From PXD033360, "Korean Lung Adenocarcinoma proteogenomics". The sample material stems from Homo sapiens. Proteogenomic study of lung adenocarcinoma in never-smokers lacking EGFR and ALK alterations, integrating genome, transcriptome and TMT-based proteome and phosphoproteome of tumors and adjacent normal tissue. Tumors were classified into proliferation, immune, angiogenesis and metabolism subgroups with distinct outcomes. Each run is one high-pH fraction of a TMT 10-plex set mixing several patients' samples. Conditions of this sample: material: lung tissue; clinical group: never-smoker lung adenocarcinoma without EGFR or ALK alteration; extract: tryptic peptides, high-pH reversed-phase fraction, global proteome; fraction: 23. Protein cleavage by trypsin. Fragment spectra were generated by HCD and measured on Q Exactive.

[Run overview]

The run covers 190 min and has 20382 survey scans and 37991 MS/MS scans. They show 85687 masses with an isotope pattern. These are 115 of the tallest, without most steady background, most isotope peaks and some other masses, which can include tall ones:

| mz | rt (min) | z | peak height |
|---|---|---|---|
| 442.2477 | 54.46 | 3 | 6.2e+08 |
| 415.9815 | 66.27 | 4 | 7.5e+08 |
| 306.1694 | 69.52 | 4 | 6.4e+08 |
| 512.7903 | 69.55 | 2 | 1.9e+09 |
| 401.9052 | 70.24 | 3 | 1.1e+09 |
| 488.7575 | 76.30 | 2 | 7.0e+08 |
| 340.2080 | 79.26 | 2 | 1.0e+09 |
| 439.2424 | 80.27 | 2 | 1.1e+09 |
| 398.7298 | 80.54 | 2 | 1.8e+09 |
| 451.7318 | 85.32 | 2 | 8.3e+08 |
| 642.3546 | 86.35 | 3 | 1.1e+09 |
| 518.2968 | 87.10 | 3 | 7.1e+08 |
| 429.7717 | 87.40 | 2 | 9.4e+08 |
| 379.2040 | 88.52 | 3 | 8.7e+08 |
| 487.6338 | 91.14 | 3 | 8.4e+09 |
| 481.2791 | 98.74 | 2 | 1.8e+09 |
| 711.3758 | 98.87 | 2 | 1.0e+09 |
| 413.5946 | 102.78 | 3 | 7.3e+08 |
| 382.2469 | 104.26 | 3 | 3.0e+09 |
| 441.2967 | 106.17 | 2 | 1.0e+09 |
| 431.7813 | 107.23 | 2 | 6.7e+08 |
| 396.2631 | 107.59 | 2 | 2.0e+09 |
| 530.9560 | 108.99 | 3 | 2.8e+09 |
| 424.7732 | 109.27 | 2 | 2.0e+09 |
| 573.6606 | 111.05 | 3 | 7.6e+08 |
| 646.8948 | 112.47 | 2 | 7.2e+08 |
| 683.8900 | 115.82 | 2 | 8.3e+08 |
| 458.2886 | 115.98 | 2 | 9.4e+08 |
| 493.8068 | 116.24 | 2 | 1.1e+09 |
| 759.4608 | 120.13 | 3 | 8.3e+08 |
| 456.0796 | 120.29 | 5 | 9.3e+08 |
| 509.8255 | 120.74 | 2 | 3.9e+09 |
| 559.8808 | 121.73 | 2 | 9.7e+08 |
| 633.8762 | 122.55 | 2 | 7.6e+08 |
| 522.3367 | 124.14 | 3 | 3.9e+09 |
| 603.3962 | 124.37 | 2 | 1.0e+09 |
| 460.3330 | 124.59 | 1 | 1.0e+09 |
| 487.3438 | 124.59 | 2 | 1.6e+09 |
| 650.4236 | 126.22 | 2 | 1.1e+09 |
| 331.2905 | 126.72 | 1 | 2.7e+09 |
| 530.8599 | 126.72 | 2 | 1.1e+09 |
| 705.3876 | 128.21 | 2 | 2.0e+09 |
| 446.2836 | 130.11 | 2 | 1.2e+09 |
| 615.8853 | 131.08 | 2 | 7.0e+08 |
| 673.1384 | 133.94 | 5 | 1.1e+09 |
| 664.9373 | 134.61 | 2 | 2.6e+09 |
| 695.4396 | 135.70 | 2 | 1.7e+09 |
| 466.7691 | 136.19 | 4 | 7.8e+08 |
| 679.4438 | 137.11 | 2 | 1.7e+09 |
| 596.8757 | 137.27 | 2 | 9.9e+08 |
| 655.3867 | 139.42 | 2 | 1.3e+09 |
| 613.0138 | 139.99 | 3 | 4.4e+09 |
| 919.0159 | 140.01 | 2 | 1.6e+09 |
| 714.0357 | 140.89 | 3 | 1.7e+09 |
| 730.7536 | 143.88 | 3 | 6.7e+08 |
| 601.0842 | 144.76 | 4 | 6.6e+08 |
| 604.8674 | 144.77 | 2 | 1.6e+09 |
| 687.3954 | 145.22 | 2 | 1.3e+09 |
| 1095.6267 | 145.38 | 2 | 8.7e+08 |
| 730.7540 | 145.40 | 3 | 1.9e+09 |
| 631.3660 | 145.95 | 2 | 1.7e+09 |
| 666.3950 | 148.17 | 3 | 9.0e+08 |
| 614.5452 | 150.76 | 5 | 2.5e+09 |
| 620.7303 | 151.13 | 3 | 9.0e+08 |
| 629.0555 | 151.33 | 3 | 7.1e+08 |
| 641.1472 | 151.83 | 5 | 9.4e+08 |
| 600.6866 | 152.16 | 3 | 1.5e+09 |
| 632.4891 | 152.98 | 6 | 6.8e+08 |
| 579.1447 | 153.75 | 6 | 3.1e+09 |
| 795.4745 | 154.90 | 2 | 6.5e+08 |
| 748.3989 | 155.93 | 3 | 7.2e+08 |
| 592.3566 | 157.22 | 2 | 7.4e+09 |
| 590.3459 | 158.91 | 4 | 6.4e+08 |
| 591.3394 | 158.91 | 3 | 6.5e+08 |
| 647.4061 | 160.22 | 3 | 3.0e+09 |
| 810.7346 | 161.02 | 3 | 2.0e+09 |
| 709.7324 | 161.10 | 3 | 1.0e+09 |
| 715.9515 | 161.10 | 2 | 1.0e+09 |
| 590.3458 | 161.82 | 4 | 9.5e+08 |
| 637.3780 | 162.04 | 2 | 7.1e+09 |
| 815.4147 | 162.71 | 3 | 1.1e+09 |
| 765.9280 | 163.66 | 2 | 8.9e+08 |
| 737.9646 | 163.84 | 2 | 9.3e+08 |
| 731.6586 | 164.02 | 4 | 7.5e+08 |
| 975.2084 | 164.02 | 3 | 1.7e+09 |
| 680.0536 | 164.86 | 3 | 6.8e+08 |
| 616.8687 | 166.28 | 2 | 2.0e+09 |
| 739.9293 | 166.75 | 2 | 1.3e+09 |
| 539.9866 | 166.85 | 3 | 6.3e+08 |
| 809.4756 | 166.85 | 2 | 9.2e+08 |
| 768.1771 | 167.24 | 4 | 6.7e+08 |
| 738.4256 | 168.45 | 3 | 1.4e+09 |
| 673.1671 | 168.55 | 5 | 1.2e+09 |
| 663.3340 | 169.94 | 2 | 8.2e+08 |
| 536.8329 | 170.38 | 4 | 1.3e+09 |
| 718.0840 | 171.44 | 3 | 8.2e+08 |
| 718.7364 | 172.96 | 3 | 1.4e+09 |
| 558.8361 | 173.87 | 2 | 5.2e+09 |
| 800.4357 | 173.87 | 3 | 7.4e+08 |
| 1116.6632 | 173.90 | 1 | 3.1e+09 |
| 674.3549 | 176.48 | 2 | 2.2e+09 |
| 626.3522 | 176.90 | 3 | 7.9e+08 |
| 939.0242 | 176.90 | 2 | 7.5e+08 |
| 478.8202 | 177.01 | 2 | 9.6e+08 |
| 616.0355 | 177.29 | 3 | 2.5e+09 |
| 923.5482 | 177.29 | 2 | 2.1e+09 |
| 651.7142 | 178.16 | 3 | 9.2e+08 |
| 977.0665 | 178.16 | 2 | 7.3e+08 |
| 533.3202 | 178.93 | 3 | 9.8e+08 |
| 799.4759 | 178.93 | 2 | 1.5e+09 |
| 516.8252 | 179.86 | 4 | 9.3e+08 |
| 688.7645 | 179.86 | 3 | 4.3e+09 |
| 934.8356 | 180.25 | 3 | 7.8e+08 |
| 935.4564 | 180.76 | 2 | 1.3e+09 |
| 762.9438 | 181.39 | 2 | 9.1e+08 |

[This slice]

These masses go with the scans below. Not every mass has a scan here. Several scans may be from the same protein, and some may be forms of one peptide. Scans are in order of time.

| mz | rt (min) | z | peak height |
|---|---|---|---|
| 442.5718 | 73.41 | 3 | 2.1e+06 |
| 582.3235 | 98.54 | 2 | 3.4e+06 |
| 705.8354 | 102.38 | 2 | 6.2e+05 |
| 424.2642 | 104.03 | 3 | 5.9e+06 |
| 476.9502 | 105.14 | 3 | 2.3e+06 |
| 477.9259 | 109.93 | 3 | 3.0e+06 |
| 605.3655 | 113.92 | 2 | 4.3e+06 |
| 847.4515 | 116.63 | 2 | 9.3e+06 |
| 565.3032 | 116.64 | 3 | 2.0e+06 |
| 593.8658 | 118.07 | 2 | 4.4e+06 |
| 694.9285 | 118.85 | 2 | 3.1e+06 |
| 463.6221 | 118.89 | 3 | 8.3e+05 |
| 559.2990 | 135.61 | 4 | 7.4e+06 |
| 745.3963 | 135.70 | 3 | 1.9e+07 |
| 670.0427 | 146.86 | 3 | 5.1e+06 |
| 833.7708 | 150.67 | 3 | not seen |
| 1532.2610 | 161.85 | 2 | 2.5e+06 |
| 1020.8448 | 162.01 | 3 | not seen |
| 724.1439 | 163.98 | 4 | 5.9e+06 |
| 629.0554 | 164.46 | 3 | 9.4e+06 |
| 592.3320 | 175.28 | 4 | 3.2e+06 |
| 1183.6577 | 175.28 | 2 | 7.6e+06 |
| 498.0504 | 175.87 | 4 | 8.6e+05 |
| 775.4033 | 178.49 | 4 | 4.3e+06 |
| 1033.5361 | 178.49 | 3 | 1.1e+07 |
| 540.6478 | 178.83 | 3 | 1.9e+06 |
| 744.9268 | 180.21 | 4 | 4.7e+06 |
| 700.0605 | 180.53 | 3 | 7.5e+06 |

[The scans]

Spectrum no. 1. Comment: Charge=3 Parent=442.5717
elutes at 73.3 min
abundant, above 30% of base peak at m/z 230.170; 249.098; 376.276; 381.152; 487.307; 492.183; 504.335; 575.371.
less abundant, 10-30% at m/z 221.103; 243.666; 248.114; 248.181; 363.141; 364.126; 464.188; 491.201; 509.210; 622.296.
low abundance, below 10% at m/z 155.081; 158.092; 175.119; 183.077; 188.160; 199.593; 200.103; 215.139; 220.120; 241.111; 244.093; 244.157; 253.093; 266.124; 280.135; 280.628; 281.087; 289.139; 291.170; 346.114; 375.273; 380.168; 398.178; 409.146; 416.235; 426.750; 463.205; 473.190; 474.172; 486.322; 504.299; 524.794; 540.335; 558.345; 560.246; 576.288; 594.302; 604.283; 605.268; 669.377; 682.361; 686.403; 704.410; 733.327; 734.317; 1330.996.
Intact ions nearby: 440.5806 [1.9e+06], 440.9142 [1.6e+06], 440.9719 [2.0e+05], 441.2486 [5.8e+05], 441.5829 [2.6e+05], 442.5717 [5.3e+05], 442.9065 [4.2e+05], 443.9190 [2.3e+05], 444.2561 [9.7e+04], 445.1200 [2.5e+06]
Proposed sequence: QHDQLEAQK(+229.16), probability 99%
Protein: Nucleobindin-2 (NUCB2, P80303)
Peak labels: 200.10 [AQ internal] | 230.17 [tag ion] | 244.09 [DQ internal] | 244.16 [y(2)-NH3++] | 248.11 [b(2)-H2O] | 249.10 [b(2)-NH3] | 253.09 [HD internal] | 266.12 [b(2)] | 363.14 [b(3)-H2O] | 364.13 [b(3)-NH3] | 376.28 [y(1)] | 381.15 [b(3)] | 486.32 [y(2)-H2O] | 487.31 [y(2)-NH3] | 491.20 [b(4)-H2O] | 492.18 [b(4)-NH3] | 504.34 [y(2)] | 509.21 [b(4)] | 558.35 [y(3)-NH3] | 575.37 [y(3)] | 594.30 [a(5)] | 604.28 [b(5)-H2O] | 605.27 [b(5)-NH3] | 622.30 [b(5)] | 686.40 [y(4)-H2O] | 704.41 [y(4)] | 733.33 [b(6)-H2O] | 734.32 [b(6)-NH3]

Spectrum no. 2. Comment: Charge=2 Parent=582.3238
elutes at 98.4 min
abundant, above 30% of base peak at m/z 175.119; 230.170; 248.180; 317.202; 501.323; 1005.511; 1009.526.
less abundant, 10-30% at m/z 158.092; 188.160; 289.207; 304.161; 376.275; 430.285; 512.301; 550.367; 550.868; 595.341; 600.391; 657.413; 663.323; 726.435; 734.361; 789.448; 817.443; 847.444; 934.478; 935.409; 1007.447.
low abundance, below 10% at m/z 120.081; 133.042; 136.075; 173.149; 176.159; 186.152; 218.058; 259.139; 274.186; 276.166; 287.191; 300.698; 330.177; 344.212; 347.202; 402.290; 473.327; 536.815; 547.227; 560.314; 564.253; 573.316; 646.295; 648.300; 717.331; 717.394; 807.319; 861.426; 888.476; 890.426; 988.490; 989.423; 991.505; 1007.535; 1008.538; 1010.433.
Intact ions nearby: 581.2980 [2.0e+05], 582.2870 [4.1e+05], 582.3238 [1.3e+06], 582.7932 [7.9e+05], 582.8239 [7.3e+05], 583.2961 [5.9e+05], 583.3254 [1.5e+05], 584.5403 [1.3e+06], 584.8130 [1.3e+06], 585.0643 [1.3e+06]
Proposed sequence: (+229.16)-SIAVGC(+57.02)ATR, probability 99%
Protein: Transketolase (TKT, P29401)
Peak labels: 133.04 [Imm-C(cam)] | 158.09 [y(1)-NH3] | 175.12 [y(1)] | 218.06 [GC(+57.02) internal] | 230.17 [tag ion] | 259.14 [y(2)-NH3] | 276.17 [y(2)] | 289.21 [a(1)] | 317.20 [b(1)] | 330.18 [y(3)-NH3] | 347.20 [y(3)] | 402.29 [a(2)] | 430.29 [b(2)] | 473.33 [a(3)] | 501.32 [b(3)] | 547.23 [y(5)-NH3] | 564.25 [y(5)] | 573.32 [precursor-H2O++] | 600.39 [b(4)] | 646.30 [y(6)-NH3] | 657.41 [b(5)] | 663.32 [y(6)] | 717.33 [y(7)-NH3] | 734.36 [y(7)] | 789.45 [a(6)] | 817.44 [b(6)] | 847.44 [y(8)] | 888.48 [b(7)]

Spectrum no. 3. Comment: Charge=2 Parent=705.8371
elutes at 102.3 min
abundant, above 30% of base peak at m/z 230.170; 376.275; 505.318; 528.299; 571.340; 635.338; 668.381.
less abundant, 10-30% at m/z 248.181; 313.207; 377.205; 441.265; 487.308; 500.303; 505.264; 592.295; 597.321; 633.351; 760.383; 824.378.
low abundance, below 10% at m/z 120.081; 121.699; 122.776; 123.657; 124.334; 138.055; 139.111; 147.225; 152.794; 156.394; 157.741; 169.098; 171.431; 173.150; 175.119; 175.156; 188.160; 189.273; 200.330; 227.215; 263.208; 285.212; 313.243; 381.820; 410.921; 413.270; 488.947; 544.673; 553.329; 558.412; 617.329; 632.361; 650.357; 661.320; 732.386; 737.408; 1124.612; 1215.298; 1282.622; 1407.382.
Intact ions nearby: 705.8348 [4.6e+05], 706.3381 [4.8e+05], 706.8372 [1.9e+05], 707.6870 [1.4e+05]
Proposed sequence: none found

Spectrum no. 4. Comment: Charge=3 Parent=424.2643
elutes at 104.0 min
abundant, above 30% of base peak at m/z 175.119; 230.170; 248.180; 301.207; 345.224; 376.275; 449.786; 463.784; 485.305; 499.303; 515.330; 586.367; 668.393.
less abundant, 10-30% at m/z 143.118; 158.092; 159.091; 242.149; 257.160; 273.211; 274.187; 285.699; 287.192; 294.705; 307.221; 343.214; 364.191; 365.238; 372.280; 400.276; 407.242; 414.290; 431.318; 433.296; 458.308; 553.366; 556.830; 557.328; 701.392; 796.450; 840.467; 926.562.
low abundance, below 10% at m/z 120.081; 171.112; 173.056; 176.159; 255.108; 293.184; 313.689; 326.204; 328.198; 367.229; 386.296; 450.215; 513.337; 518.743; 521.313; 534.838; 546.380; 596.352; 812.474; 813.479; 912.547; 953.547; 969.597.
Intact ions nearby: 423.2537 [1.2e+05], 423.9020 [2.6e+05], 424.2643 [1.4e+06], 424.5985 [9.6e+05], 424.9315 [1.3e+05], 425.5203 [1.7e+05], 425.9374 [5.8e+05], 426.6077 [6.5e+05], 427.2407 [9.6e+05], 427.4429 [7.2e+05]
Proposed sequence: (+229.16)-ALRDAGLAVR, probability 99%
Protein: Bifunctional purine biosynthesis protein ATIC (ATIC, P31939)
Peak labels: 143.12 [GL-CO internal] | 158.09 [y(1)-NH3] | 171.11 [GL internal] | 175.12 [y(1)] | 230.17 [tag ion] | 242.15 [AGL internal] | 257.16 [y(2)-NH3] | 273.21 [a(1)] | 274.19 [y(2)] | 285.70 [b(3)++] | 301.21 [b(1)] | 328.20 [y(3)-NH3] | 343.21 [b(4)++] | 345.22 [y(3)] | 386.30 [a(2)] | 407.24 [b(6)++] | 414.29 [b(2)] | 458.31 [y(4)] | 463.78 [b(7)++] | 499.30 [b(8)++] | 515.33 [y(5)] | 553.37 [b(3)-NH3] | 586.37 [y(6)] | 668.39 [b(4)-NH3] | 701.39 [y(7)] | 796.45 [b(6)-NH3] | 813.48 [b(6)] | 840.47 [y(8)-NH3] | 926.56 [b(7)] | 953.55 [y(9)-NH3]

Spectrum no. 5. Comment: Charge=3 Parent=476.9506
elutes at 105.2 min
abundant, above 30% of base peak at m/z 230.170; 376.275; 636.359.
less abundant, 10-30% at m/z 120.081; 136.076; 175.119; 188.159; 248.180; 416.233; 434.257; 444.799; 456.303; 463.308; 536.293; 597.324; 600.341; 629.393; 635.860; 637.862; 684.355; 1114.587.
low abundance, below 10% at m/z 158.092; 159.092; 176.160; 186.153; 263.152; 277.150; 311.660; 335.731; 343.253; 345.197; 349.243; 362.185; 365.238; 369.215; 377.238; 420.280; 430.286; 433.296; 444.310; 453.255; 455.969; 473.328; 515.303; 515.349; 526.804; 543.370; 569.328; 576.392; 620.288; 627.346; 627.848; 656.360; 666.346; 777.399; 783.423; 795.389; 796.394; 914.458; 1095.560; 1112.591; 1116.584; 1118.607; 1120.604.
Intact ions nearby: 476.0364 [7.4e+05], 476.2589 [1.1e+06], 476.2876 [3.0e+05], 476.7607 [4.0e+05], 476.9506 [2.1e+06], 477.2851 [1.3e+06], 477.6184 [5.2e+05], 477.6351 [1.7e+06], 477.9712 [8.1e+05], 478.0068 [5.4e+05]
Proposed sequence: (+229.16)-FGYSVNRK(+229.16), probability 85%
Protein: Nucleolar protein 16 (NOP16, Q9Y3C1)
Peak labels: 120.08 [Imm-F] | 136.08 [Imm-Y] | 230.17 [tag ion] | 349.24 [a(1)] | 376.28 [y(1)] | 377.24 [b(1)] | 434.26 [b(2)] | 515.35 [y(2)-NH3] | 526.80 [y(7)++] | 569.33 [a(3)] | 597.32 [b(3)] | 629.39 [y(3)-NH3] | 656.36 [a(4)] | 666.35 [b(4)-H2O] | 684.36 [b(4)] | 783.42 [b(5)]

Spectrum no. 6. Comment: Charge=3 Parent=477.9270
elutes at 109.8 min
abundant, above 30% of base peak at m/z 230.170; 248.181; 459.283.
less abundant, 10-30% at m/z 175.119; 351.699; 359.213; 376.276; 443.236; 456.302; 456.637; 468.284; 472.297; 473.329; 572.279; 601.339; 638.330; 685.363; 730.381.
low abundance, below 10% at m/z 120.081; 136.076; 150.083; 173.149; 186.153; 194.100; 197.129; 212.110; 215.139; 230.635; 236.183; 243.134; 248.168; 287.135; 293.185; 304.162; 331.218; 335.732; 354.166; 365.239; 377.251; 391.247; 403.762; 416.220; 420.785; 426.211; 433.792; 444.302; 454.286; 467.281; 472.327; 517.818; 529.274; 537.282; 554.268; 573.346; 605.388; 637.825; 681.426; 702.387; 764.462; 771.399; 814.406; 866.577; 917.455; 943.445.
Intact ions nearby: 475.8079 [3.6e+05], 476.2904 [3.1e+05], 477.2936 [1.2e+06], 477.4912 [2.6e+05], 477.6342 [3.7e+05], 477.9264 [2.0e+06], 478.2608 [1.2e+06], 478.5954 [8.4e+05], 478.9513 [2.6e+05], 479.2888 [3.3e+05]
Proposed sequence: (+229.16)-ELEELERER, probability 99%
Protein: A-kinase anchor protein 17A (AKAP17A, Q02040)
Peak labels: 175.12 [y(1)] | 230.17 [tag ion] | 230.64 [y(3)++] | 287.14 [y(2)-NH3] | 304.16 [y(2)] | 331.22 [a(1)] | 351.70 [y(5)++] | 359.21 [b(1)] | 416.22 [y(6)++] | 443.24 [y(3)-NH3] | 444.30 [a(2)] | 454.29 [b(2)-H2O] | 472.30 [b(2)] | 537.28 [y(8)++] | 572.28 [y(4)-NH3] | 573.35 [a(3)] | 601.34 [b(3)] | 685.36 [y(5)-NH3] | 702.39 [y(5)] | 730.38 [b(4)] | 814.41 [y(6)-NH3] | 943.45 [y(7)-NH3]

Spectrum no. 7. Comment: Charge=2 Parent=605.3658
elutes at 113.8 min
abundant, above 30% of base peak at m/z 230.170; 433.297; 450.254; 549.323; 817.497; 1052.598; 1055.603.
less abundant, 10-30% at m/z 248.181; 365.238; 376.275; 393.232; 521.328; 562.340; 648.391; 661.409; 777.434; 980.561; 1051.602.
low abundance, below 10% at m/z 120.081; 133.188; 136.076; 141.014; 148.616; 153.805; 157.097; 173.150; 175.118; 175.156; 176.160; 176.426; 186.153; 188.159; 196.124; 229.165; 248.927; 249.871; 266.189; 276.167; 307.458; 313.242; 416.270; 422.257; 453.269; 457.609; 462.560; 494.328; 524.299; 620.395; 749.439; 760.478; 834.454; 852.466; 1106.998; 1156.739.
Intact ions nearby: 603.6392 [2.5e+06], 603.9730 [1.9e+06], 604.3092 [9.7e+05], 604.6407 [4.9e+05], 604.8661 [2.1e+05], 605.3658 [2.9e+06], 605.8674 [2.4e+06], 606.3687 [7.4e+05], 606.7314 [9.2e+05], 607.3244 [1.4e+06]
Proposed sequence: (+229.16)-YGVVEGK(+229.16), probability 99%
Protein: Fructose-2,6-bisphosphatase TIGAR (TIGAR, Q9NQ88)
Peak labels: 136.08 [Imm-Y] | 157.10 [GV internal] | 230.17 [tag ion] | 365.24 [a(1)] | 376.28 [y(1)] | 393.23 [b(1)] | 416.27 [y(2)-NH3] | 422.26 [a(2)] | 433.30 [y(2)] | 450.25 [b(2)] | 521.33 [a(3)] | 549.32 [b(3)] | 562.34 [y(3)] | 620.40 [a(4)] | 648.39 [b(4)] | 661.41 [y(4)] | 749.44 [a(5)] | 760.48 [y(5)] | 777.43 [b(5)] | 817.50 [y(6)] | 834.45 [b(6)]

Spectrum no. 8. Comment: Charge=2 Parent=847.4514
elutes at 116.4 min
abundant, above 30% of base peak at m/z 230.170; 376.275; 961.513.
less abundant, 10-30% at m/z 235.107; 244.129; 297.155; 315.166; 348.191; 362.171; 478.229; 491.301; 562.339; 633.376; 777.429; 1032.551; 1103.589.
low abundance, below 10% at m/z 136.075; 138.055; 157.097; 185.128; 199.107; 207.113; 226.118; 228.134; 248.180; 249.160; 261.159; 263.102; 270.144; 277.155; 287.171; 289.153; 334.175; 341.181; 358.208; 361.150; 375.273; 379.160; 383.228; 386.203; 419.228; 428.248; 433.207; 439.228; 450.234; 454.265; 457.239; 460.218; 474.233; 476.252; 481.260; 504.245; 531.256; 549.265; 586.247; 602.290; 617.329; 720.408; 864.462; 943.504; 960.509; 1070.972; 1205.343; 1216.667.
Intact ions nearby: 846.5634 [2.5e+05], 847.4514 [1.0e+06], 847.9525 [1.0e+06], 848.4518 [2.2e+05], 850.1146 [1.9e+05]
Proposed sequence: SGVAYIAAPSGSAADK(+229.16), probability 99%
Protein: Bifunctional purine biosynthesis protein ATIC (ATIC, P31939)
Peak labels: 136.08 [Imm-Y] | 157.10 [GV internal] | 185.13 [IA internal] | 207.11 [AY-CO internal] | 226.12 [b(3)-H2O] | 228.13 [GVA internal] | 230.17 [tag ion] | 235.11 [AY internal] | 244.13 [b(3)] | 249.16 [YI-CO internal] | 277.16 [YI internal] | 287.17 [a(4)] | 297.16 [b(4)-H2O] | 315.17 [b(4)] | 334.18 [VAY internal] | 348.19 [AYI internal] | 376.28 [y(1)] | 419.23 [AYIA internal] | 450.23 [a(5)] | 460.22 [b(5)-H2O] | 478.23 [b(5)] | 481.26 [y(8)++] | 491.30 [y(2)] | 562.34 [y(3)] | 633.38 [y(4)] | 720.41 [y(5)] | 777.43 [y(6)] | 864.46 [y(7)] | 943.50 [y(8)-H2O] | 961.51 [y(8)] | 1032.55 [y(9)] | 1103.59 [y(10)] | 1216.67 [y(11)]

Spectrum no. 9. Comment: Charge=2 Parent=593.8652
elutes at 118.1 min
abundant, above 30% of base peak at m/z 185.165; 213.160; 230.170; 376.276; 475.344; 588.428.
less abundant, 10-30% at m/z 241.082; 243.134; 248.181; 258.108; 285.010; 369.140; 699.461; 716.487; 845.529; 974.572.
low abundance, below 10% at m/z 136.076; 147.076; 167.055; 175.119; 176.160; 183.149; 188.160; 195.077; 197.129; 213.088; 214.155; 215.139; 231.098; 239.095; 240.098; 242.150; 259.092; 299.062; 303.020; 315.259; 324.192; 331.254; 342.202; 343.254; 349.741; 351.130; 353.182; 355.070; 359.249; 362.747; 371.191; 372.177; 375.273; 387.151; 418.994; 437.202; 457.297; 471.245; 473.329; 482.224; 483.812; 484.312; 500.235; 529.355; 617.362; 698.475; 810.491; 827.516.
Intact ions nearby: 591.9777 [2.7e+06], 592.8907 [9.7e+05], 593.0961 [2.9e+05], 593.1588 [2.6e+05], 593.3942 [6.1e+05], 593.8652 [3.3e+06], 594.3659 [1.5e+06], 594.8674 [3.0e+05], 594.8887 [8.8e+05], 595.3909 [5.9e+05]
Proposed sequence: VLEEQLVK(+229.16), probability 99%
Protein: Alpha-(1,6)-fucosyltransferase (FUT8, Q9BYC5)
Peak labels: 185.17 [a(2)] | 213.16 [b(2)] | 214.16 [QL-CO internal] | 215.14 [LE-CO internal] | 230.17 [tag ion] | 231.10 [EE-CO internal] | 240.10 [EQ-H2O internal] | 241.08 [EE-H2O internal] | 242.15 [QL internal] | 243.13 [LE internal] | 258.11 [EQ internal] | 259.09 [EE internal] | 324.19 [b(3)-H2O] | 342.20 [b(3)] | 353.18 [EQL-H2O internal] | 359.25 [y(1)-NH3] | 369.14 [EEQ-H2O internal] | 371.19 [EQL internal] | 372.18 [LEE internal] | 376.28 [y(1)] | 387.15 [EEQ internal] | 471.25 [b(4)] | 475.34 [y(2)] | 500.24 [LEEQ internal] | 588.43 [y(3)] | 698.48 [y(4)-H2O] | 699.46 [y(4)-NH3] | 716.49 [y(4)] | 827.52 [y(5)-H2O] | 845.53 [y(5)] | 974.57 [y(6)]

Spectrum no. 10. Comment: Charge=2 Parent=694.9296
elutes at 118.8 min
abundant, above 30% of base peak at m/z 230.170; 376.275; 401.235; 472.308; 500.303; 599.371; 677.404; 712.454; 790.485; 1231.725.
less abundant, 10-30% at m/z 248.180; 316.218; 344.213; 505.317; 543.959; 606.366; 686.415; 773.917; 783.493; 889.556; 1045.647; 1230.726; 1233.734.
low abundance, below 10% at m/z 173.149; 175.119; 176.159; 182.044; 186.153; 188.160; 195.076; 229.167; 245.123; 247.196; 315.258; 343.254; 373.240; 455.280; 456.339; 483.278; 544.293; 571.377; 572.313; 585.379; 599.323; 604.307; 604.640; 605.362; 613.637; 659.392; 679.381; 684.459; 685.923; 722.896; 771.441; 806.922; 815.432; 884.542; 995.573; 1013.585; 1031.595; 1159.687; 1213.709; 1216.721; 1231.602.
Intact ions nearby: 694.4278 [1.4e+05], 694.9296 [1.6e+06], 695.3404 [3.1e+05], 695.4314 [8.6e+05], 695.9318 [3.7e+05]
Proposed sequence: (+229.16)-NGVVLATEK(+229.16), probability 99%
Protein: Proteasome subunit alpha type-2 (PSMA2, P25787)
Peak labels: 230.17 [tag ion] | 316.22 [a(1)] | 344.21 [b(1)] | 373.24 [a(2)] | 376.28 [y(1)] | 401.24 [b(2)] | 472.31 [a(3)] | 483.28 [b(3)-NH3] | 500.30 [b(3)] | 505.32 [y(2)] | 571.38 [a(4)] | 599.37 [b(4)] | 606.37 [y(3)] | 659.39 [y(4)-H2O] | 677.40 [y(4)] | 684.46 [a(5)] | 685.92 [precursor-H2O++] | 686.42 [precursor-NH3++] | 712.45 [b(5)] | 783.49 [b(6)] | 790.49 [y(5)] | 884.54 [b(7)] | 889.56 [y(6)] | 995.57 [b(8)-H2O] | 1013.59 [b(8)] | 1045.65 [y(8)]

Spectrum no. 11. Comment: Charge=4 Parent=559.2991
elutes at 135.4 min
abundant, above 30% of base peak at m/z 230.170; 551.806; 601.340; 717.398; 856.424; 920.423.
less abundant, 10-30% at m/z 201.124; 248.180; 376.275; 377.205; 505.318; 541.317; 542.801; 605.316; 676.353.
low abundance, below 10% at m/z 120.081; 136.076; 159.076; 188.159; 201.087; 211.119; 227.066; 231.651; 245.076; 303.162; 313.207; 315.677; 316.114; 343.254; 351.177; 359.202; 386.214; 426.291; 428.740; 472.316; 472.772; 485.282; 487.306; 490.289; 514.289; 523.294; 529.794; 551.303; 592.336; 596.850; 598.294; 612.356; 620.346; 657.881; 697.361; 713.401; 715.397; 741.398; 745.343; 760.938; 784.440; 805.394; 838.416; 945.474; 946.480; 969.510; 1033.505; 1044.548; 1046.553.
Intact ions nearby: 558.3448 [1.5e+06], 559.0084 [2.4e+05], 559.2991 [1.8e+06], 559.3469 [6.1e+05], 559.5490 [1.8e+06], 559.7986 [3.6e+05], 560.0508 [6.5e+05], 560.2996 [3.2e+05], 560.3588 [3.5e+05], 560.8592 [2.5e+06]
Proposed sequence: (+229.16)-M(+15.99)LDAEDIVGTARPDEK(+229.16), probability 99%
Protein: Alpha-actinin-1 (ACTN1, P12814)
Peak labels: 159.08 [GT internal] | 201.09 [AE internal] | 227.07 [ED-H2O internal] | 230.17 [tag ion] | 245.08 [ED internal] | 316.11 [DAE internal] | 359.20 [y(4)++] | 376.28 [y(1)] | 377.21 [b(1)] | 386.21 [GTAR internal] | 426.29 [b(2)-CH4SO] | 428.74 [y(5)-NH3++] | 472.77 [y(6)++] | 487.31 [y(2)-H2O] | 490.29 [b(2)] | 505.32 [y(2)] | 514.29 [y(7)-H2O++] | 523.29 [y(7)++] | 541.32 [b(3)-CH4SO] | 542.80 [y(8)-H2O++] | 551.81 [y(8)++] | 592.34 [y(9)-H2O++] | 601.34 [y(9)++] | 605.32 [b(3)] | 612.36 [b(4)-CH4SO] | 620.35 [y(3)] | 657.88 [y(10)++] | 676.35 [b(4)] | 715.40 [y(11)++] | 717.40 [y(4)] | 741.40 [b(5)-CH4SO] | 805.39 [b(5)] | 856.42 [b(14)-H2O++] | 920.42 [b(6)] | 969.51 [b(7)-CH4SO] | 1033.51 [b(7)]

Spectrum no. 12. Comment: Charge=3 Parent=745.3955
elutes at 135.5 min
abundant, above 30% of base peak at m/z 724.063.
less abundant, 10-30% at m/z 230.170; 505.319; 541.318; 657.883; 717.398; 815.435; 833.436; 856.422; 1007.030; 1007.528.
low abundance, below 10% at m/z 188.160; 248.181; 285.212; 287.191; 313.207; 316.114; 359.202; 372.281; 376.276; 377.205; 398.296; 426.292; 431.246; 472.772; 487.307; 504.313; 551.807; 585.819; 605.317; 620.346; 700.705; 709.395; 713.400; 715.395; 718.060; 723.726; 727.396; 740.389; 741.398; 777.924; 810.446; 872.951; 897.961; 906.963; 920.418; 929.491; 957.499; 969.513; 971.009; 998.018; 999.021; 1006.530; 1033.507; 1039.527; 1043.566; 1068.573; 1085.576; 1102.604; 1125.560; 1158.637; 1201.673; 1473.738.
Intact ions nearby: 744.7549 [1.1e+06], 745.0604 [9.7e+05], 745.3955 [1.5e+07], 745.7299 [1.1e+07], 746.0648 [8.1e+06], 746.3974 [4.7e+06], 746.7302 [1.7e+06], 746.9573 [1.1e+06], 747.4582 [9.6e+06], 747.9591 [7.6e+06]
Same neutral mass as scan 11, at another charge and at about the same time. The peaks in common include that scan's y(2), y(3), y(4), y(4)++, y(6)++, y(8)++, y(10)++ and y(11)++.
Proposed sequence: (+229.16)-M(+15.99)LDAEDIVGTARPDEK(+229.16), probability 99%
Protein: Alpha-actinin-1 (ACTN1, P12814)
Peak labels: 230.17 [tag ion] | 316.11 [DAE internal] | 359.20 [y(4)++] | 376.28 [y(1)] | 377.21 [b(1)] | 426.29 [b(2)-CH4SO] | 472.77 [y(6)++] | 487.31 [y(2)-H2O] | 505.32 [y(2)] | 541.32 [b(3)-CH4SO] | 551.81 [y(8)++] | 605.32 [b(3)] | 620.35 [y(3)] | 657.88 [y(10)++] | 715.40 [y(11)++] | 717.40 [y(4)] | 724.06 [precursor-CH4SO+++] | 741.40 [b(5)-CH4SO] | 815.44 [y(13)++] | 856.42 [b(14)-H2O++] | 872.95 [y(14)++] | 920.42 [b(6)] | 929.49 [y(15)++] | 969.51 [b(7)-CH4SO] | 1033.51 [b(7)] | 1068.57 [b(8)-CH4SO] | 1085.58 [y(8)-NH3] | 1102.60 [y(8)] | 1201.67 [y(9)]

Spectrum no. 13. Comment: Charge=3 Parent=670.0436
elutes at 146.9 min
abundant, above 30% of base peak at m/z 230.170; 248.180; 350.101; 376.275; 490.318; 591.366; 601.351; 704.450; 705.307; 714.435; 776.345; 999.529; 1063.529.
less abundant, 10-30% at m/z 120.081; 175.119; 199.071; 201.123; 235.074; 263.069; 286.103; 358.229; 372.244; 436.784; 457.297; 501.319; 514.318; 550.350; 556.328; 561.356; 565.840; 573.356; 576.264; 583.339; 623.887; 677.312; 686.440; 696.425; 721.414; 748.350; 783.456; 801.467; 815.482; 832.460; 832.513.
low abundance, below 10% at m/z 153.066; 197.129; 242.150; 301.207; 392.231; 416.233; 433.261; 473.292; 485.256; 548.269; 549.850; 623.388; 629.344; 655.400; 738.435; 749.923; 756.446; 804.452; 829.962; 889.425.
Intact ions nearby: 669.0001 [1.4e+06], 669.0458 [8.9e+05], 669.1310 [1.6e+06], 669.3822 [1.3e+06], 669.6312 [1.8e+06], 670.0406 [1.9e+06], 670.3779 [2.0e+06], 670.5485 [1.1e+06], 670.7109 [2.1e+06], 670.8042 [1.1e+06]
Proposed sequence: (+229.16)-QVGSISM(+15.99)DLQLTNK(+229.16), probability 99%
Protein: AP-1 complex subunit beta-1 (AP1B1, Q10567)
Peak labels: 201.12 [SI internal] | 230.17 [tag ion] | 235.07 [SM(+15.99) internal] | 242.15 [LQ internal] | 263.07 [M(+15.99)D internal] | 350.10 [SM(+15.99)D internal] | 358.23 [b(1)] | 376.28 [y(1)] | 457.30 [b(2)] | 490.32 [y(2)] | 514.32 [b(3)] | 573.36 [y(3)-H2O] | 583.34 [b(4)-H2O] | 591.37 [y(3)] | 601.35 [b(4)] | 686.44 [y(4)-H2O] | 696.43 [b(5)-H2O] | 704.45 [y(4)] | 714.44 [b(5)] | 783.46 [b(6)-H2O] | 801.47 [b(6)] | 815.48 [y(5)-NH3] | 832.51 [y(5)] | 999.53 [b(8)-CH4SO] | 1063.53 [b(8)]

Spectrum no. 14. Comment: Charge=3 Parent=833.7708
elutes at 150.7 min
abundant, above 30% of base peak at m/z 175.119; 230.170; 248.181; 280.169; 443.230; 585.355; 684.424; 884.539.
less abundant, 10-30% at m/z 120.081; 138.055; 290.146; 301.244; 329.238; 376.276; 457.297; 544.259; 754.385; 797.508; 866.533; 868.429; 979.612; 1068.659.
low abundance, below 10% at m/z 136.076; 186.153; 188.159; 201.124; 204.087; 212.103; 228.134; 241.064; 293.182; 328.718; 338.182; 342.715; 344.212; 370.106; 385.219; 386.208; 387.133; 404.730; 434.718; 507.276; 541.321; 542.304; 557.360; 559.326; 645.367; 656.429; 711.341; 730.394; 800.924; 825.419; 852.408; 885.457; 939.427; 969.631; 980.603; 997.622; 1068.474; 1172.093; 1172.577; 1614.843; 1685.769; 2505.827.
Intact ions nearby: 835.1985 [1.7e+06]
Proposed sequence: (+229.16)-VQQVLSLATQDSDNPDLRDR, probability 99%
Protein: AP-1 complex subunit beta-1 (AP1B1, Q10567) (or a close relative)
Peak labels: 175.12 [y(1)] | 201.12 [LS internal] | 212.10 [NP internal] | 228.13 [QV internal] | 230.17 [tag ion] | 280.17 [y(4)++] | 290.15 [y(2)] | 301.24 [a(1)] | 329.24 [b(1)] | 385.22 [DLR internal] | 386.21 [y(6)++] | 434.72 [y(7)-NH3++] | 443.23 [y(7)++] | 457.30 [b(2)] | 541.32 [y(4)-H2O] | 542.30 [y(4)-NH3] | 544.26 [y(9)++] | 557.36 [a(3)] | 559.33 [y(4)] | 585.36 [b(3)] | 656.43 [a(4)] | 684.42 [b(4)] | 754.39 [y(6)-NH3] | 797.51 [b(5)] | 866.53 [b(6)-H2O] | 868.43 [y(7)-NH3] | 884.54 [b(6)] | 885.46 [y(7)] | 969.63 [a(7)] | 979.61 [b(7)-H2O] | 980.60 [b(7)-NH3] | 997.62 [b(7)] | 1068.66 [b(8)] | 1614.84 [b(13)] | 1685.77 [y(15)-NH3]

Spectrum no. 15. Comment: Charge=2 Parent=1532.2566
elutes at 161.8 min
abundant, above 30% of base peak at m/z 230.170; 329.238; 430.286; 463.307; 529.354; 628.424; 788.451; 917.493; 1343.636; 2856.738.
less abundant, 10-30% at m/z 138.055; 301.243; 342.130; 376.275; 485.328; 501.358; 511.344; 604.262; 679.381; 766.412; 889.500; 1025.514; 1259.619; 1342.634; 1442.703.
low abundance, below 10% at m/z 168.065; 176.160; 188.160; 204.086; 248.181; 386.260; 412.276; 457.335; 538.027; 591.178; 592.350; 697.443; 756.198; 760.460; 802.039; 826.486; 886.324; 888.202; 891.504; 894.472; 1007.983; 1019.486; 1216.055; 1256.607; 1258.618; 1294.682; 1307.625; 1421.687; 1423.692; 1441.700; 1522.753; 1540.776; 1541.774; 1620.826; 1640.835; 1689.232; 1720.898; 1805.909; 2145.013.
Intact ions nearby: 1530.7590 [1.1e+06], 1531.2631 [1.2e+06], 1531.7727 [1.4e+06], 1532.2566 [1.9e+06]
Proposed sequence: (+229.16)-VTVVC(+57.02)EPEDYVVVSTEMQSSESK(+229.16) isolated at M+3, probability 90%
Protein: Bifunctional purine biosynthesis protein ATIC (ATIC, P31939)
Peak labels: 230.17 [tag ion] | 301.24 [a(1)] | 329.24 [b(1)] | 342.13 [PED internal] | 376.28 [y(1)] | 412.28 [b(2)-H2O] | 430.29 [b(2)] | 463.31 [y(2)] | 501.36 [a(3)] | 511.34 [b(3)-H2O] | 529.35 [b(3)] | 592.35 [y(3)] | 604.26 [PEDYV internal] | 628.42 [b(4)] | 679.38 [y(4)] | 760.46 [a(5)] | 766.41 [y(5)] | 788.45 [b(5)] | 889.50 [a(6)] | 894.47 [y(6)] | 917.49 [b(6)] | 1025.51 [y(7)] | 1258.62 [b(9)] | 1259.62 [b(9) isotope] | 1342.63 [y(10)] | 1343.64 [y(10) isotope] | 1421.69 [b(10)] | 1423.69 [y(11)-H2O] | 1441.70 [y(11)] | 1442.70 [y(11) isotope] | 1522.75 [y(12)-H2O] | 1540.78 [y(12)] | 1541.77 [y(12) isotope] | 1805.91 [b(14)]

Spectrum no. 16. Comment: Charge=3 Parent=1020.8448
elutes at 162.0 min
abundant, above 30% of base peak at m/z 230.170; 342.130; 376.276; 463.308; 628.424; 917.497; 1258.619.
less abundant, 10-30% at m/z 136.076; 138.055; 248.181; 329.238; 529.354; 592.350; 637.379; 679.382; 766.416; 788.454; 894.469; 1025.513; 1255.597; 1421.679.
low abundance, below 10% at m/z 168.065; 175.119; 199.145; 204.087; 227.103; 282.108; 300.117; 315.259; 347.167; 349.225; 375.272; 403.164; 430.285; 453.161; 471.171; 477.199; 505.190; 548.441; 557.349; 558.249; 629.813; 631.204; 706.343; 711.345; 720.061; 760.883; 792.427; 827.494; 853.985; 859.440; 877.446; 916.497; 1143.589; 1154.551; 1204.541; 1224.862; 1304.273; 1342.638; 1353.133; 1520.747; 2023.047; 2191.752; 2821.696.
Proposed sequence: (+229.16)-VTVVC(+57.02)EPEDYVVVSTEMQSSESK(+229.16), probability 99%
Protein: Bifunctional purine biosynthesis protein ATIC (ATIC, P31939)
Peak labels: 136.08 [Imm-Y] | 199.15 [VV internal] | 227.10 [EP internal] | 230.17 [tag ion] | 329.24 [b(1)] | 342.13 [PED internal] | 376.28 [y(1)] | 430.29 [b(2)] | 463.31 [y(2)] | 471.17 [EPED internal] | 505.19 [PEDY internal] | 529.35 [b(3)] | 592.35 [y(3)] | 628.42 [b(4)] | 679.38 [y(4)] | 766.42 [y(5)] | 788.45 [b(5)] | 877.45 [y(6)-NH3] | 894.47 [y(6)] | 917.50 [b(6)] | 1025.51 [y(7)] | 1143.59 [b(8)] | 1154.55 [y(8)] | 1255.60 [y(9)] | 1258.62 [b(9)] | 1342.64 [y(10)] | 1421.68 [b(10)] | 1520.75 [b(11)]

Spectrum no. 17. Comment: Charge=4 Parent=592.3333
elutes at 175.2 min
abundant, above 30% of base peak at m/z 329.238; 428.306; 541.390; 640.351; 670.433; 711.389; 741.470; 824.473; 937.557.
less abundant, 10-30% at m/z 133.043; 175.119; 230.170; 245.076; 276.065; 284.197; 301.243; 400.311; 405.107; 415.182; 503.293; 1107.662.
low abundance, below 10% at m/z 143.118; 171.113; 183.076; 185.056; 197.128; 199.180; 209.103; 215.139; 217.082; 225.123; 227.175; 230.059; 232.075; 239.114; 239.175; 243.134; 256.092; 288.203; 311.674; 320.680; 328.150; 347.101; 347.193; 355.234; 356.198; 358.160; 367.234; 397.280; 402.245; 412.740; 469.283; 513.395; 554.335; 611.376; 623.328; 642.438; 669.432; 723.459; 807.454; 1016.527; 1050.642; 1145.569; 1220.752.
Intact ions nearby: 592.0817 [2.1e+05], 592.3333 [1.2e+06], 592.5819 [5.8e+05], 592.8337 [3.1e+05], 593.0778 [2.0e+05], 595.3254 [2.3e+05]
Proposed sequence: (+229.16)-VVIEAC(+57.02)DELGIILAHTNLR isolated at M+1, probability 99%
Protein: Bifunctional purine biosynthesis protein ATIC (ATIC, P31939)
Peak labels: 133.04 [Imm-C(cam)] | 143.12 [LG-CO internal] | 171.11 [LG internal] | 175.12 [y(1)] | 199.18 [II-CO internal] | 209.10 [AH internal] | 215.14 [IE-CO internal] | 217.08 [DE-CO internal] | 225.12 [IE-H2O internal] | 227.18 [II internal] | 230.17 [tag ion] | 232.08 [AC(+57.02) internal] | 239.11 [HT internal] | 243.13 [IE internal] | 245.08 [DE internal] | 276.07 [C(+57.02)D internal] | 284.20 [LGI internal] | 288.20 [y(2)] | 301.24 [a(1)] | 311.67 [y(5)-H2O++] | 320.68 [y(5)++] | 329.24 [b(1)] | 347.10 [AC(+57.02)D internal] | 347.19 [y(6)-H2O++] | 356.20 [y(6)++] | 358.16 [DEL internal] | 397.28 [LGII internal] | 400.31 [a(2)] | 402.25 [y(3)] | 405.11 [C(+57.02)DE internal] | 412.74 [y(7)++] | 415.18 [DELG internal] | 428.31 [b(2)] | 469.28 [y(8)++] | 503.29 [y(4)] | 513.40 [a(3)] | 541.39 [b(3)] | 554.34 [y(10)++] | 623.33 [y(5)-NH3] | 640.35 [y(5)] | 642.44 [a(4)] | 670.43 [b(4)] | 711.39 [y(6)] | 723.46 [b(5)-H2O] | 741.47 [b(5)] | 807.45 [y(7)-NH3] | 824.47 [y(7)] | 937.56 [y(8)] | 1016.53 [b(7)] | 1050.64 [y(9)] | 1107.66 [y(10)] | 1145.57 [b(8)] | 1220.75 [y(11)]

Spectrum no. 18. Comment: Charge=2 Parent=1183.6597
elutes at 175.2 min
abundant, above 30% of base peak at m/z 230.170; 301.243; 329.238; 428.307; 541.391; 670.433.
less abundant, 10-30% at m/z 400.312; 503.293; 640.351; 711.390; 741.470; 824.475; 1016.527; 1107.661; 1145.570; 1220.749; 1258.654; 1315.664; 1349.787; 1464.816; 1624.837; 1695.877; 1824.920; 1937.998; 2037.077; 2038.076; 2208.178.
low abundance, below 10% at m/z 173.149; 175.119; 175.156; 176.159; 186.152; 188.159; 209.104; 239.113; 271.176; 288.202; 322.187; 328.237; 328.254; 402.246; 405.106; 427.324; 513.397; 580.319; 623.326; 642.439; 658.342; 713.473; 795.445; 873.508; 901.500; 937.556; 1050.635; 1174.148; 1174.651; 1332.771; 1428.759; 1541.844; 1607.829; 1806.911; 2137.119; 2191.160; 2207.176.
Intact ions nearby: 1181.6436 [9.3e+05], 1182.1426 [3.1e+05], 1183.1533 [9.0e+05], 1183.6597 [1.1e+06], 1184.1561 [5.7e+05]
Proposed sequence: (+229.16)-VVIEAC(+57.02)DELGIILAHTNLR isolated at M+1, probability 99%
Protein: Bifunctional purine biosynthesis protein ATIC (ATIC, P31939)
Peak labels: 175.12 [y(1)] | 209.10 [AH internal] | 230.17 [tag ion] | 239.11 [HT internal] | 271.18 [y(2)-NH3] | 288.20 [y(2)] | 301.24 [a(1)] | 322.19 [LAH internal] | 329.24 [b(1)] | 400.31 [a(2)] | 402.25 [y(3)] | 405.11 [C(+57.02)DE internal] | 428.31 [b(2)] | 503.29 [y(4)] | 513.40 [a(3)] | 541.39 [b(3)] | 623.33 [y(5)-NH3] | 640.35 [y(5)] | 642.44 [a(4)] | 670.43 [b(4)] | 711.39 [y(6)] | 713.47 [a(5)] | 741.47 [b(5)] | 824.48 [y(7)] | 873.51 [a(6)] | 901.50 [b(6)] | 937.56 [y(8)] | 1016.53 [b(7)] | 1050.64 [y(9)] | 1107.66 [y(10)] | 1145.57 [b(8)] | 1174.15 [precursor-H2O++] | 1174.65 [precursor-NH3++] | 1220.75 [y(11)] | 1258.65 [b(9)] | 1315.66 [b(10)] | 1332.77 [y(12)-NH3] | 1349.79 [y(12)] | 1428.76 [b(11)] | 1464.82 [y(13)] | 1541.84 [b(12)] | 1607.83 [y(14)-NH3] | 1624.84 [y(14)] | 1695.88 [y(15)] | 1806.91 [y(16)-H2O] | 1824.92 [y(16)] | 1938.00 [y(17)] | 2037.08 [y(18)] | 2038.08 [y(18) isotope]

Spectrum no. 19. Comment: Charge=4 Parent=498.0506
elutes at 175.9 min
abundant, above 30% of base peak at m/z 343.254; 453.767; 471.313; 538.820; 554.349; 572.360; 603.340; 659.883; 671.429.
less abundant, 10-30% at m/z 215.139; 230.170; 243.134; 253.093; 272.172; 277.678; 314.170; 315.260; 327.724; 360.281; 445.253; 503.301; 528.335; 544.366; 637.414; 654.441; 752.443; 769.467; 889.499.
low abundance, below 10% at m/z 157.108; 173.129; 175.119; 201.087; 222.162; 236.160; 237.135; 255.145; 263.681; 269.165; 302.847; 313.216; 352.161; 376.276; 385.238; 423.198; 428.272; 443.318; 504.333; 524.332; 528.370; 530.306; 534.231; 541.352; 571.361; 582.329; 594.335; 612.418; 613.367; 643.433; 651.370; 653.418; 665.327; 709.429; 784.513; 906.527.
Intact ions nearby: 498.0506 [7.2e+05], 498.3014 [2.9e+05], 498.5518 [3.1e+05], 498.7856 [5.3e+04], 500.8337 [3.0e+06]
Proposed sequence: (+229.16)-LQTVLEAVHDLLRPR, probability 99%
Protein: Beta-parvin (PARVB, Q9HBI1)
Peak labels: 157.11 [y(1)-H2O] | 175.12 [y(1)] | 201.09 [EA internal] | 215.14 [LE-CO internal] | 230.17 [tag ion] | 237.14 [VH internal] | 243.13 [LE internal] | 253.09 [HD internal] | 255.15 [y(2)-NH3] | 272.17 [y(2)] | 302.85 [y(7)+++] | 314.17 [LEA internal] | 315.26 [a(1)] | 327.72 [y(5)++] | 343.25 [b(1)] | 352.16 [VHD internal] | 385.24 [y(6)++] | 423.20 [AVHD internal] | 428.27 [y(3)] | 443.32 [a(2)] | 445.25 [y(7)-NH3++] | 453.77 [y(7)++] | 471.31 [b(2)] | 503.30 [y(8)++] | 524.33 [y(4)-NH3] | 530.31 [y(9)-NH3++] | 538.82 [y(9)++] | 541.35 [y(4)] | 544.37 [a(3)] | 554.35 [b(3)-H2O] | 572.36 [b(3)] | 594.34 [y(10)-H2O++] | 603.34 [y(10)++] | 637.41 [y(5)-NH3] | 643.43 [a(4)] | 651.37 [y(11)-NH3++] | 653.42 [b(4)-H2O] | 654.44 [y(5)] | 659.88 [y(11)++] | 671.43 [b(4)] | 752.44 [y(6)-NH3] | 769.47 [y(6)] | 784.51 [b(5)] | 889.50 [y(7)-NH3] | 906.53 [y(7)]

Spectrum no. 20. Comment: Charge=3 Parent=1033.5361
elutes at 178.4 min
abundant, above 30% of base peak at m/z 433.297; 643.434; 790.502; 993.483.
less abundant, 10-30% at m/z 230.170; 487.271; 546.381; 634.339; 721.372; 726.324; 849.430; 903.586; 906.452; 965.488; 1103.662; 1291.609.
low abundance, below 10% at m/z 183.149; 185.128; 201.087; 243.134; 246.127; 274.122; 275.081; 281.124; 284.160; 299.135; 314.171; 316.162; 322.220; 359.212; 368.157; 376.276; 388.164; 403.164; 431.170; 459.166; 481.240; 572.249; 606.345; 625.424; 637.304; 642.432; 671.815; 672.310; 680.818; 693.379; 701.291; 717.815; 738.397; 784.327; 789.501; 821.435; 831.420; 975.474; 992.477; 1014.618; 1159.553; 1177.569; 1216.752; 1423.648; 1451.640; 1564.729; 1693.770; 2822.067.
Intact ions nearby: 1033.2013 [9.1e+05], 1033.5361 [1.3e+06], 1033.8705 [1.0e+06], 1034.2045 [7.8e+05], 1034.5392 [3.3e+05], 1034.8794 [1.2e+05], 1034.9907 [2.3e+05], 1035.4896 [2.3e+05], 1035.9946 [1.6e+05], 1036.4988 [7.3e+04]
Proposed sequence: (+229.16)-EQFSQGSPSNC(+57.02)LETSLAEIFPLGK(+229.16) isolated at M+1, probability 99%
Protein: Fructose-2,6-bisphosphatase TIGAR (TIGAR, Q9NQ88)
Peak labels: 185.13 [LA internal] | 201.09 [AE internal] | 230.17 [tag ion] | 243.13 [LE internal] | 246.13 [C(+57.02)L-CO internal] | 274.12 [C(+57.02)L internal] | 275.08 [NC(+57.02) internal] | 281.12 [PSN-H2O internal] | 299.14 [PSN internal] | 314.17 [LAE internal] | 322.22 [y(4)++] | 359.21 [b(1)] | 376.28 [y(1)] | 388.16 [NC(+57.02)L internal] | 403.16 [C(+57.02)LE internal] | 433.30 [y(2)] | 459.17 [PSNC(+57.02) internal] | 487.27 [b(2)] | 546.38 [y(3)] | 572.25 [PSNC(+57.02)L internal] | 606.35 [a(3)] | 625.42 [y(4)-H2O] | 634.34 [b(3)] | 643.43 [y(4)] | 693.38 [a(4)] | 701.29 [PSNC(+57.02)LE internal] | 721.37 [b(4)] | 790.50 [y(5)] | 821.44 [a(5)] | 831.42 [b(5)-H2O] | 849.43 [b(5)] | 903.59 [y(6)] | 906.45 [b(6)] | 965.49 [a(7)] | 975.47 [b(7)-H2O] | 993.48 [b(7)] | 1014.62 [y(7)-H2O] | 1103.66 [y(8)] | 1159.55 [b(9)-H2O] | 1177.57 [b(9)] | 1216.75 [y(9)] | 1291.61 [b(10)] | 1423.65 [a(11)] | 1451.64 [b(11)] | 1564.73 [b(12)] | 1693.77 [b(13)]

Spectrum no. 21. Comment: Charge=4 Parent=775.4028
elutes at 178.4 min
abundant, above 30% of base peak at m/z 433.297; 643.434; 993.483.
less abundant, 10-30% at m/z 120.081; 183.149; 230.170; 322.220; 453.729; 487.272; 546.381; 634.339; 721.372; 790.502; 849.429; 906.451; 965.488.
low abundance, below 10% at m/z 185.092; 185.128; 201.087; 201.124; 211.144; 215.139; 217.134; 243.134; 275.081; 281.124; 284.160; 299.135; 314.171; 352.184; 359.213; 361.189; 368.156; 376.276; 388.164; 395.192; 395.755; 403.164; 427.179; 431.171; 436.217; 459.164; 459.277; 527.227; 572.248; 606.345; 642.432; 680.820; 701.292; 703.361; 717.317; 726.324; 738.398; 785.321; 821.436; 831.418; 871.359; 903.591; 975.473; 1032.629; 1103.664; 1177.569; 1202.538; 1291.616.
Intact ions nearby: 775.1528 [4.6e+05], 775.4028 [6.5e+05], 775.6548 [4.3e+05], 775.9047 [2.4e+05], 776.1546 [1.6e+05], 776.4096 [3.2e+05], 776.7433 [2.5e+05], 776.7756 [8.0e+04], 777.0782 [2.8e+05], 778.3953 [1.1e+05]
Proposed sequence: (+229.16)-EQFSQGSPSNC(+57.02)LETSLAEIFPLGK(+229.16) isolated at M+1, probability 99%
Protein: Fructose-2,6-bisphosphatase TIGAR (TIGAR, Q9NQ88)
Peak labels: 120.08 [Imm-F] | 183.15 [PL-CO internal] | 185.09 [SP internal] | 185.13 [LA internal] | 201.09 [AE internal] | 201.12 [SL internal] | 211.14 [PL internal] | 215.14 [LE-CO internal] | 230.17 [tag ion] | 243.13 [LE internal] | 275.08 [NC(+57.02) internal] | 281.12 [PSN-H2O internal] | 299.14 [PSN internal] | 314.17 [LAE internal] | 322.22 [y(4)++] | 359.21 [b(1)] | 376.28 [y(1)] | 388.16 [NC(+57.02)L internal] | 395.76 [y(5)++] | 403.16 [C(+57.02)LE internal] | 433.30 [y(2)] | 459.16 [PSNC(+57.02) internal] | 459.28 [a(2)] | 487.27 [b(2)] | 546.38 [y(3)] | 572.25 [PSNC(+57.02)L internal] | 606.35 [a(3)] | 634.34 [b(3)] | 643.43 [y(4)] | 701.29 [PSNC(+57.02)LE internal] | 703.36 [b(4)-H2O] | 721.37 [b(4)] | 790.50 [y(5)] | 821.44 [a(5)] | 831.42 [b(5)-H2O] | 849.43 [b(5)] | 903.59 [y(6)] | 906.45 [b(6)] | 965.49 [a(7)] | 975.47 [b(7)-H2O] | 993.48 [b(7)] | 1032.63 [y(7)] | 1103.66 [y(8)] | 1177.57 [b(9)] | 1291.62 [b(10)]

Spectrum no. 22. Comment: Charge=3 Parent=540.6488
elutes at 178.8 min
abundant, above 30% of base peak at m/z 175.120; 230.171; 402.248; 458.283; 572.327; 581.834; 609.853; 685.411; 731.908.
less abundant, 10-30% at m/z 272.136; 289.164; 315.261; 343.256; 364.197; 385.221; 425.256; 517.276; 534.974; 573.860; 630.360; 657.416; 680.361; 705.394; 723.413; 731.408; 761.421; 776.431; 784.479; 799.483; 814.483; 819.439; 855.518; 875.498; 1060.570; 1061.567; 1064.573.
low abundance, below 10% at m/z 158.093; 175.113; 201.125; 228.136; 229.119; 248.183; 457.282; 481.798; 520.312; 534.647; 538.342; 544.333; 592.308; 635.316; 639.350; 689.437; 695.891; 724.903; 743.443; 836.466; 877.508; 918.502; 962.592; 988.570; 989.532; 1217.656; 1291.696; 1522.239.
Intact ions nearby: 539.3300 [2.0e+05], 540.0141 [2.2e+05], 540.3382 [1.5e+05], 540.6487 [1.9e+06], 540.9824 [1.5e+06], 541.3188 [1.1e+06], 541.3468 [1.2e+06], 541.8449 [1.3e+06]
Proposed sequence: not identified

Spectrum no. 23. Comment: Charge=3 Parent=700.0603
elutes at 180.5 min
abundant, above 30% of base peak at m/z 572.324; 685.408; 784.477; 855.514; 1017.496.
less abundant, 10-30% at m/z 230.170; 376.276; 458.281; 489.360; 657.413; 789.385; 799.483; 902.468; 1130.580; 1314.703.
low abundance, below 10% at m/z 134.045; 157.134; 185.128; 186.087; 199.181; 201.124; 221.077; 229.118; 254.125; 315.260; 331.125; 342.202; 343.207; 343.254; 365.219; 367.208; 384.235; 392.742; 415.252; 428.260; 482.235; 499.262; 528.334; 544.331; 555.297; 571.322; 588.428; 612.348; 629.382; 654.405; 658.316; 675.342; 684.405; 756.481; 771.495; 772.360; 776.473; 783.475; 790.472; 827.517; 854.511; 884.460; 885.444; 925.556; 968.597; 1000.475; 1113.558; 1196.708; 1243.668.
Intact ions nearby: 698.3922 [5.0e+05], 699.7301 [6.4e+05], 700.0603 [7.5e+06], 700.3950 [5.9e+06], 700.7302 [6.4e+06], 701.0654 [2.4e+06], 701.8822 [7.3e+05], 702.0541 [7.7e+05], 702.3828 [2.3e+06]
Proposed sequence: (+229.16)-LDNLVAILDINRLGQSD, probability 99%
Protein: Transketolase (TKT, P29401)
Peak labels: 134.05 [y(1)] | 157.13 [AI-CO internal] | 185.13 [AI internal] | 186.09 [GQ internal] | 201.12 [LD-CO internal] | 221.08 [y(2)] | 229.12 [LD internal] | 230.17 [tag ion] | 315.26 [a(1)] | 331.13 [y(3)-H2O] | 342.20 [ILD internal] | 343.25 [b(1)] | 384.24 [INR internal] | 458.28 [b(2)] | 499.26 [DINR internal] | 544.33 [a(3)] | 555.30 [b(3)-NH3] | 572.32 [b(3)] | 657.41 [a(4)] | 658.32 [y(6)-NH3] | 675.34 [y(6)] | 685.41 [b(4)] | 756.48 [a(5)] | 772.36 [y(7)-NH3] | 784.48 [b(5)] | 789.39 [y(7)] | 790.47 [b(12)++] | 827.52 [a(6)] | 855.51 [b(6)] | 884.46 [y(8)-H2O] | 885.44 [y(8)-NH3] | 902.47 [y(8)] | 968.60 [b(7)] | 1000.48 [y(9)-NH3] | 1017.50 [y(9)] | 1113.56 [y(10)-NH3] | 1130.58 [y(10)] | 1196.71 [b(9)] | 1243.67 [y(11)] | 1314.70 [y(12)]

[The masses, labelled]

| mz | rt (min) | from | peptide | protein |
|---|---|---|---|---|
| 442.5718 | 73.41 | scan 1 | QHDQLEAQK(+229.16) | NUCB2 |
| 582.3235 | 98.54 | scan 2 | (+229.16)-SIAVGC(+57.02)ATR | TKT |
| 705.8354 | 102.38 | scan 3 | unknown | - |
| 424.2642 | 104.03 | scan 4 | (+229.16)-ALRDAGLAVR | ATIC |
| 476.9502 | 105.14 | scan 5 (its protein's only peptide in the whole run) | (+229.16)-FGYSVNRK(+229.16) | NOP16 (rests on one peptide) |
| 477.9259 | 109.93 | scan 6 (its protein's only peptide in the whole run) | (+229.16)-ELEELERER | AKAP17A (rests on one peptide) |
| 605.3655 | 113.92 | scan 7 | (+229.16)-YGVVEGK(+229.16) | TIGAR |
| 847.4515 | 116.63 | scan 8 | SGVAYIAAPSGSAADK(+229.16) | ATIC |
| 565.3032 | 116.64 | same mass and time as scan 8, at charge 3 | SGVAYIAAPSGSAADK(+229.16) | ATIC |
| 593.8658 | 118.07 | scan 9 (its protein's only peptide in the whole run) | VLEEQLVK(+229.16) | FUT8 (rests on one peptide) |
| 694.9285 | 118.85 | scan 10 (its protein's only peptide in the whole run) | (+229.16)-NGVVLATEK(+229.16) | PSMA2 (rests on one peptide) |
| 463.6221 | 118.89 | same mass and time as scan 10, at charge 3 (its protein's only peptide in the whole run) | (+229.16)-NGVVLATEK(+229.16) | PSMA2 (rests on one peptide) |
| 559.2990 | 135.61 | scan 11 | (+229.16)-M(+15.99)LDAEDIVGTARPDEK(+229.16) | ACTN1 |
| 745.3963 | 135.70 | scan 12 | (+229.16)-M(+15.99)LDAEDIVGTARPDEK(+229.16) | ACTN1 |
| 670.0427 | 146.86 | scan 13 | (+229.16)-QVGSISM(+15.99)DLQLTNK(+229.16) | AP1B1 |
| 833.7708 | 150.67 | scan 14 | (+229.16)-VQQVLSLATQDSDNPDLRDR | AP1B1 (or a close relative) |
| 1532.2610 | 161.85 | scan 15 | (+229.16)-VTVVC(+57.02)EPEDYVVVSTEMQSSESK(+229.16) isolated at M+3 | ATIC |
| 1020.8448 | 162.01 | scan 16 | (+229.16)-VTVVC(+57.02)EPEDYVVVSTEMQSSESK(+229.16) | ATIC |
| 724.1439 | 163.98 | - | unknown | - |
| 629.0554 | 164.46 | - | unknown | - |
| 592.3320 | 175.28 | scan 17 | (+229.16)-VVIEAC(+57.02)DELGIILAHTNLR isolated at M+1 | ATIC |
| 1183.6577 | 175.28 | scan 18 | (+229.16)-VVIEAC(+57.02)DELGIILAHTNLR isolated at M+1 | ATIC |
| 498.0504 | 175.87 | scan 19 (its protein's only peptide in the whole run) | (+229.16)-LQTVLEAVHDLLRPR | PARVB (rests on one peptide) |
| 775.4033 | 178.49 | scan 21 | (+229.16)-EQFSQGSPSNC(+57.02)LETSLAEIFPLGK(+229.16) isolated at M+1 | TIGAR |
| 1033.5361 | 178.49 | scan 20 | (+229.16)-EQFSQGSPSNC(+57.02)LETSLAEIFPLGK(+229.16) isolated at M+1 | TIGAR |
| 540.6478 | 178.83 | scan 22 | unknown | - |
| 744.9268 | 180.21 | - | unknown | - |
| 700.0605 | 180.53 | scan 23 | (+229.16)-LDNLVAILDINRLGQSD | TKT |

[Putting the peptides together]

- Scans 2 and 23: 2 peptides of Transketolase (TKT, P29401). These scans cover residues 175-191 and 371-379 of its 623 residues.
- Scans 4, 8, 15, 16, 17 and 18: 4 peptides of Bifunctional purine biosynthesis protein ATIC (ATIC, P31939). These scans cover residues 40-49, 142-164 and 554-588 of its 592 residues.
- Scans 7, 20 and 21: 2 peptides of Fructose-2,6-bisphosphatase TIGAR (TIGAR, Q9NQ88). These scans cover residues 92-98 and 151-174 of its 270 residues.
- Scans 13 and 14: 2 peptides of AP-1 complex subunit beta-1 (AP1B1, Q10567). These scans cover residues 503-522 and 741-754 of its 949 residues. 1 of the peptides could also come from a close relative.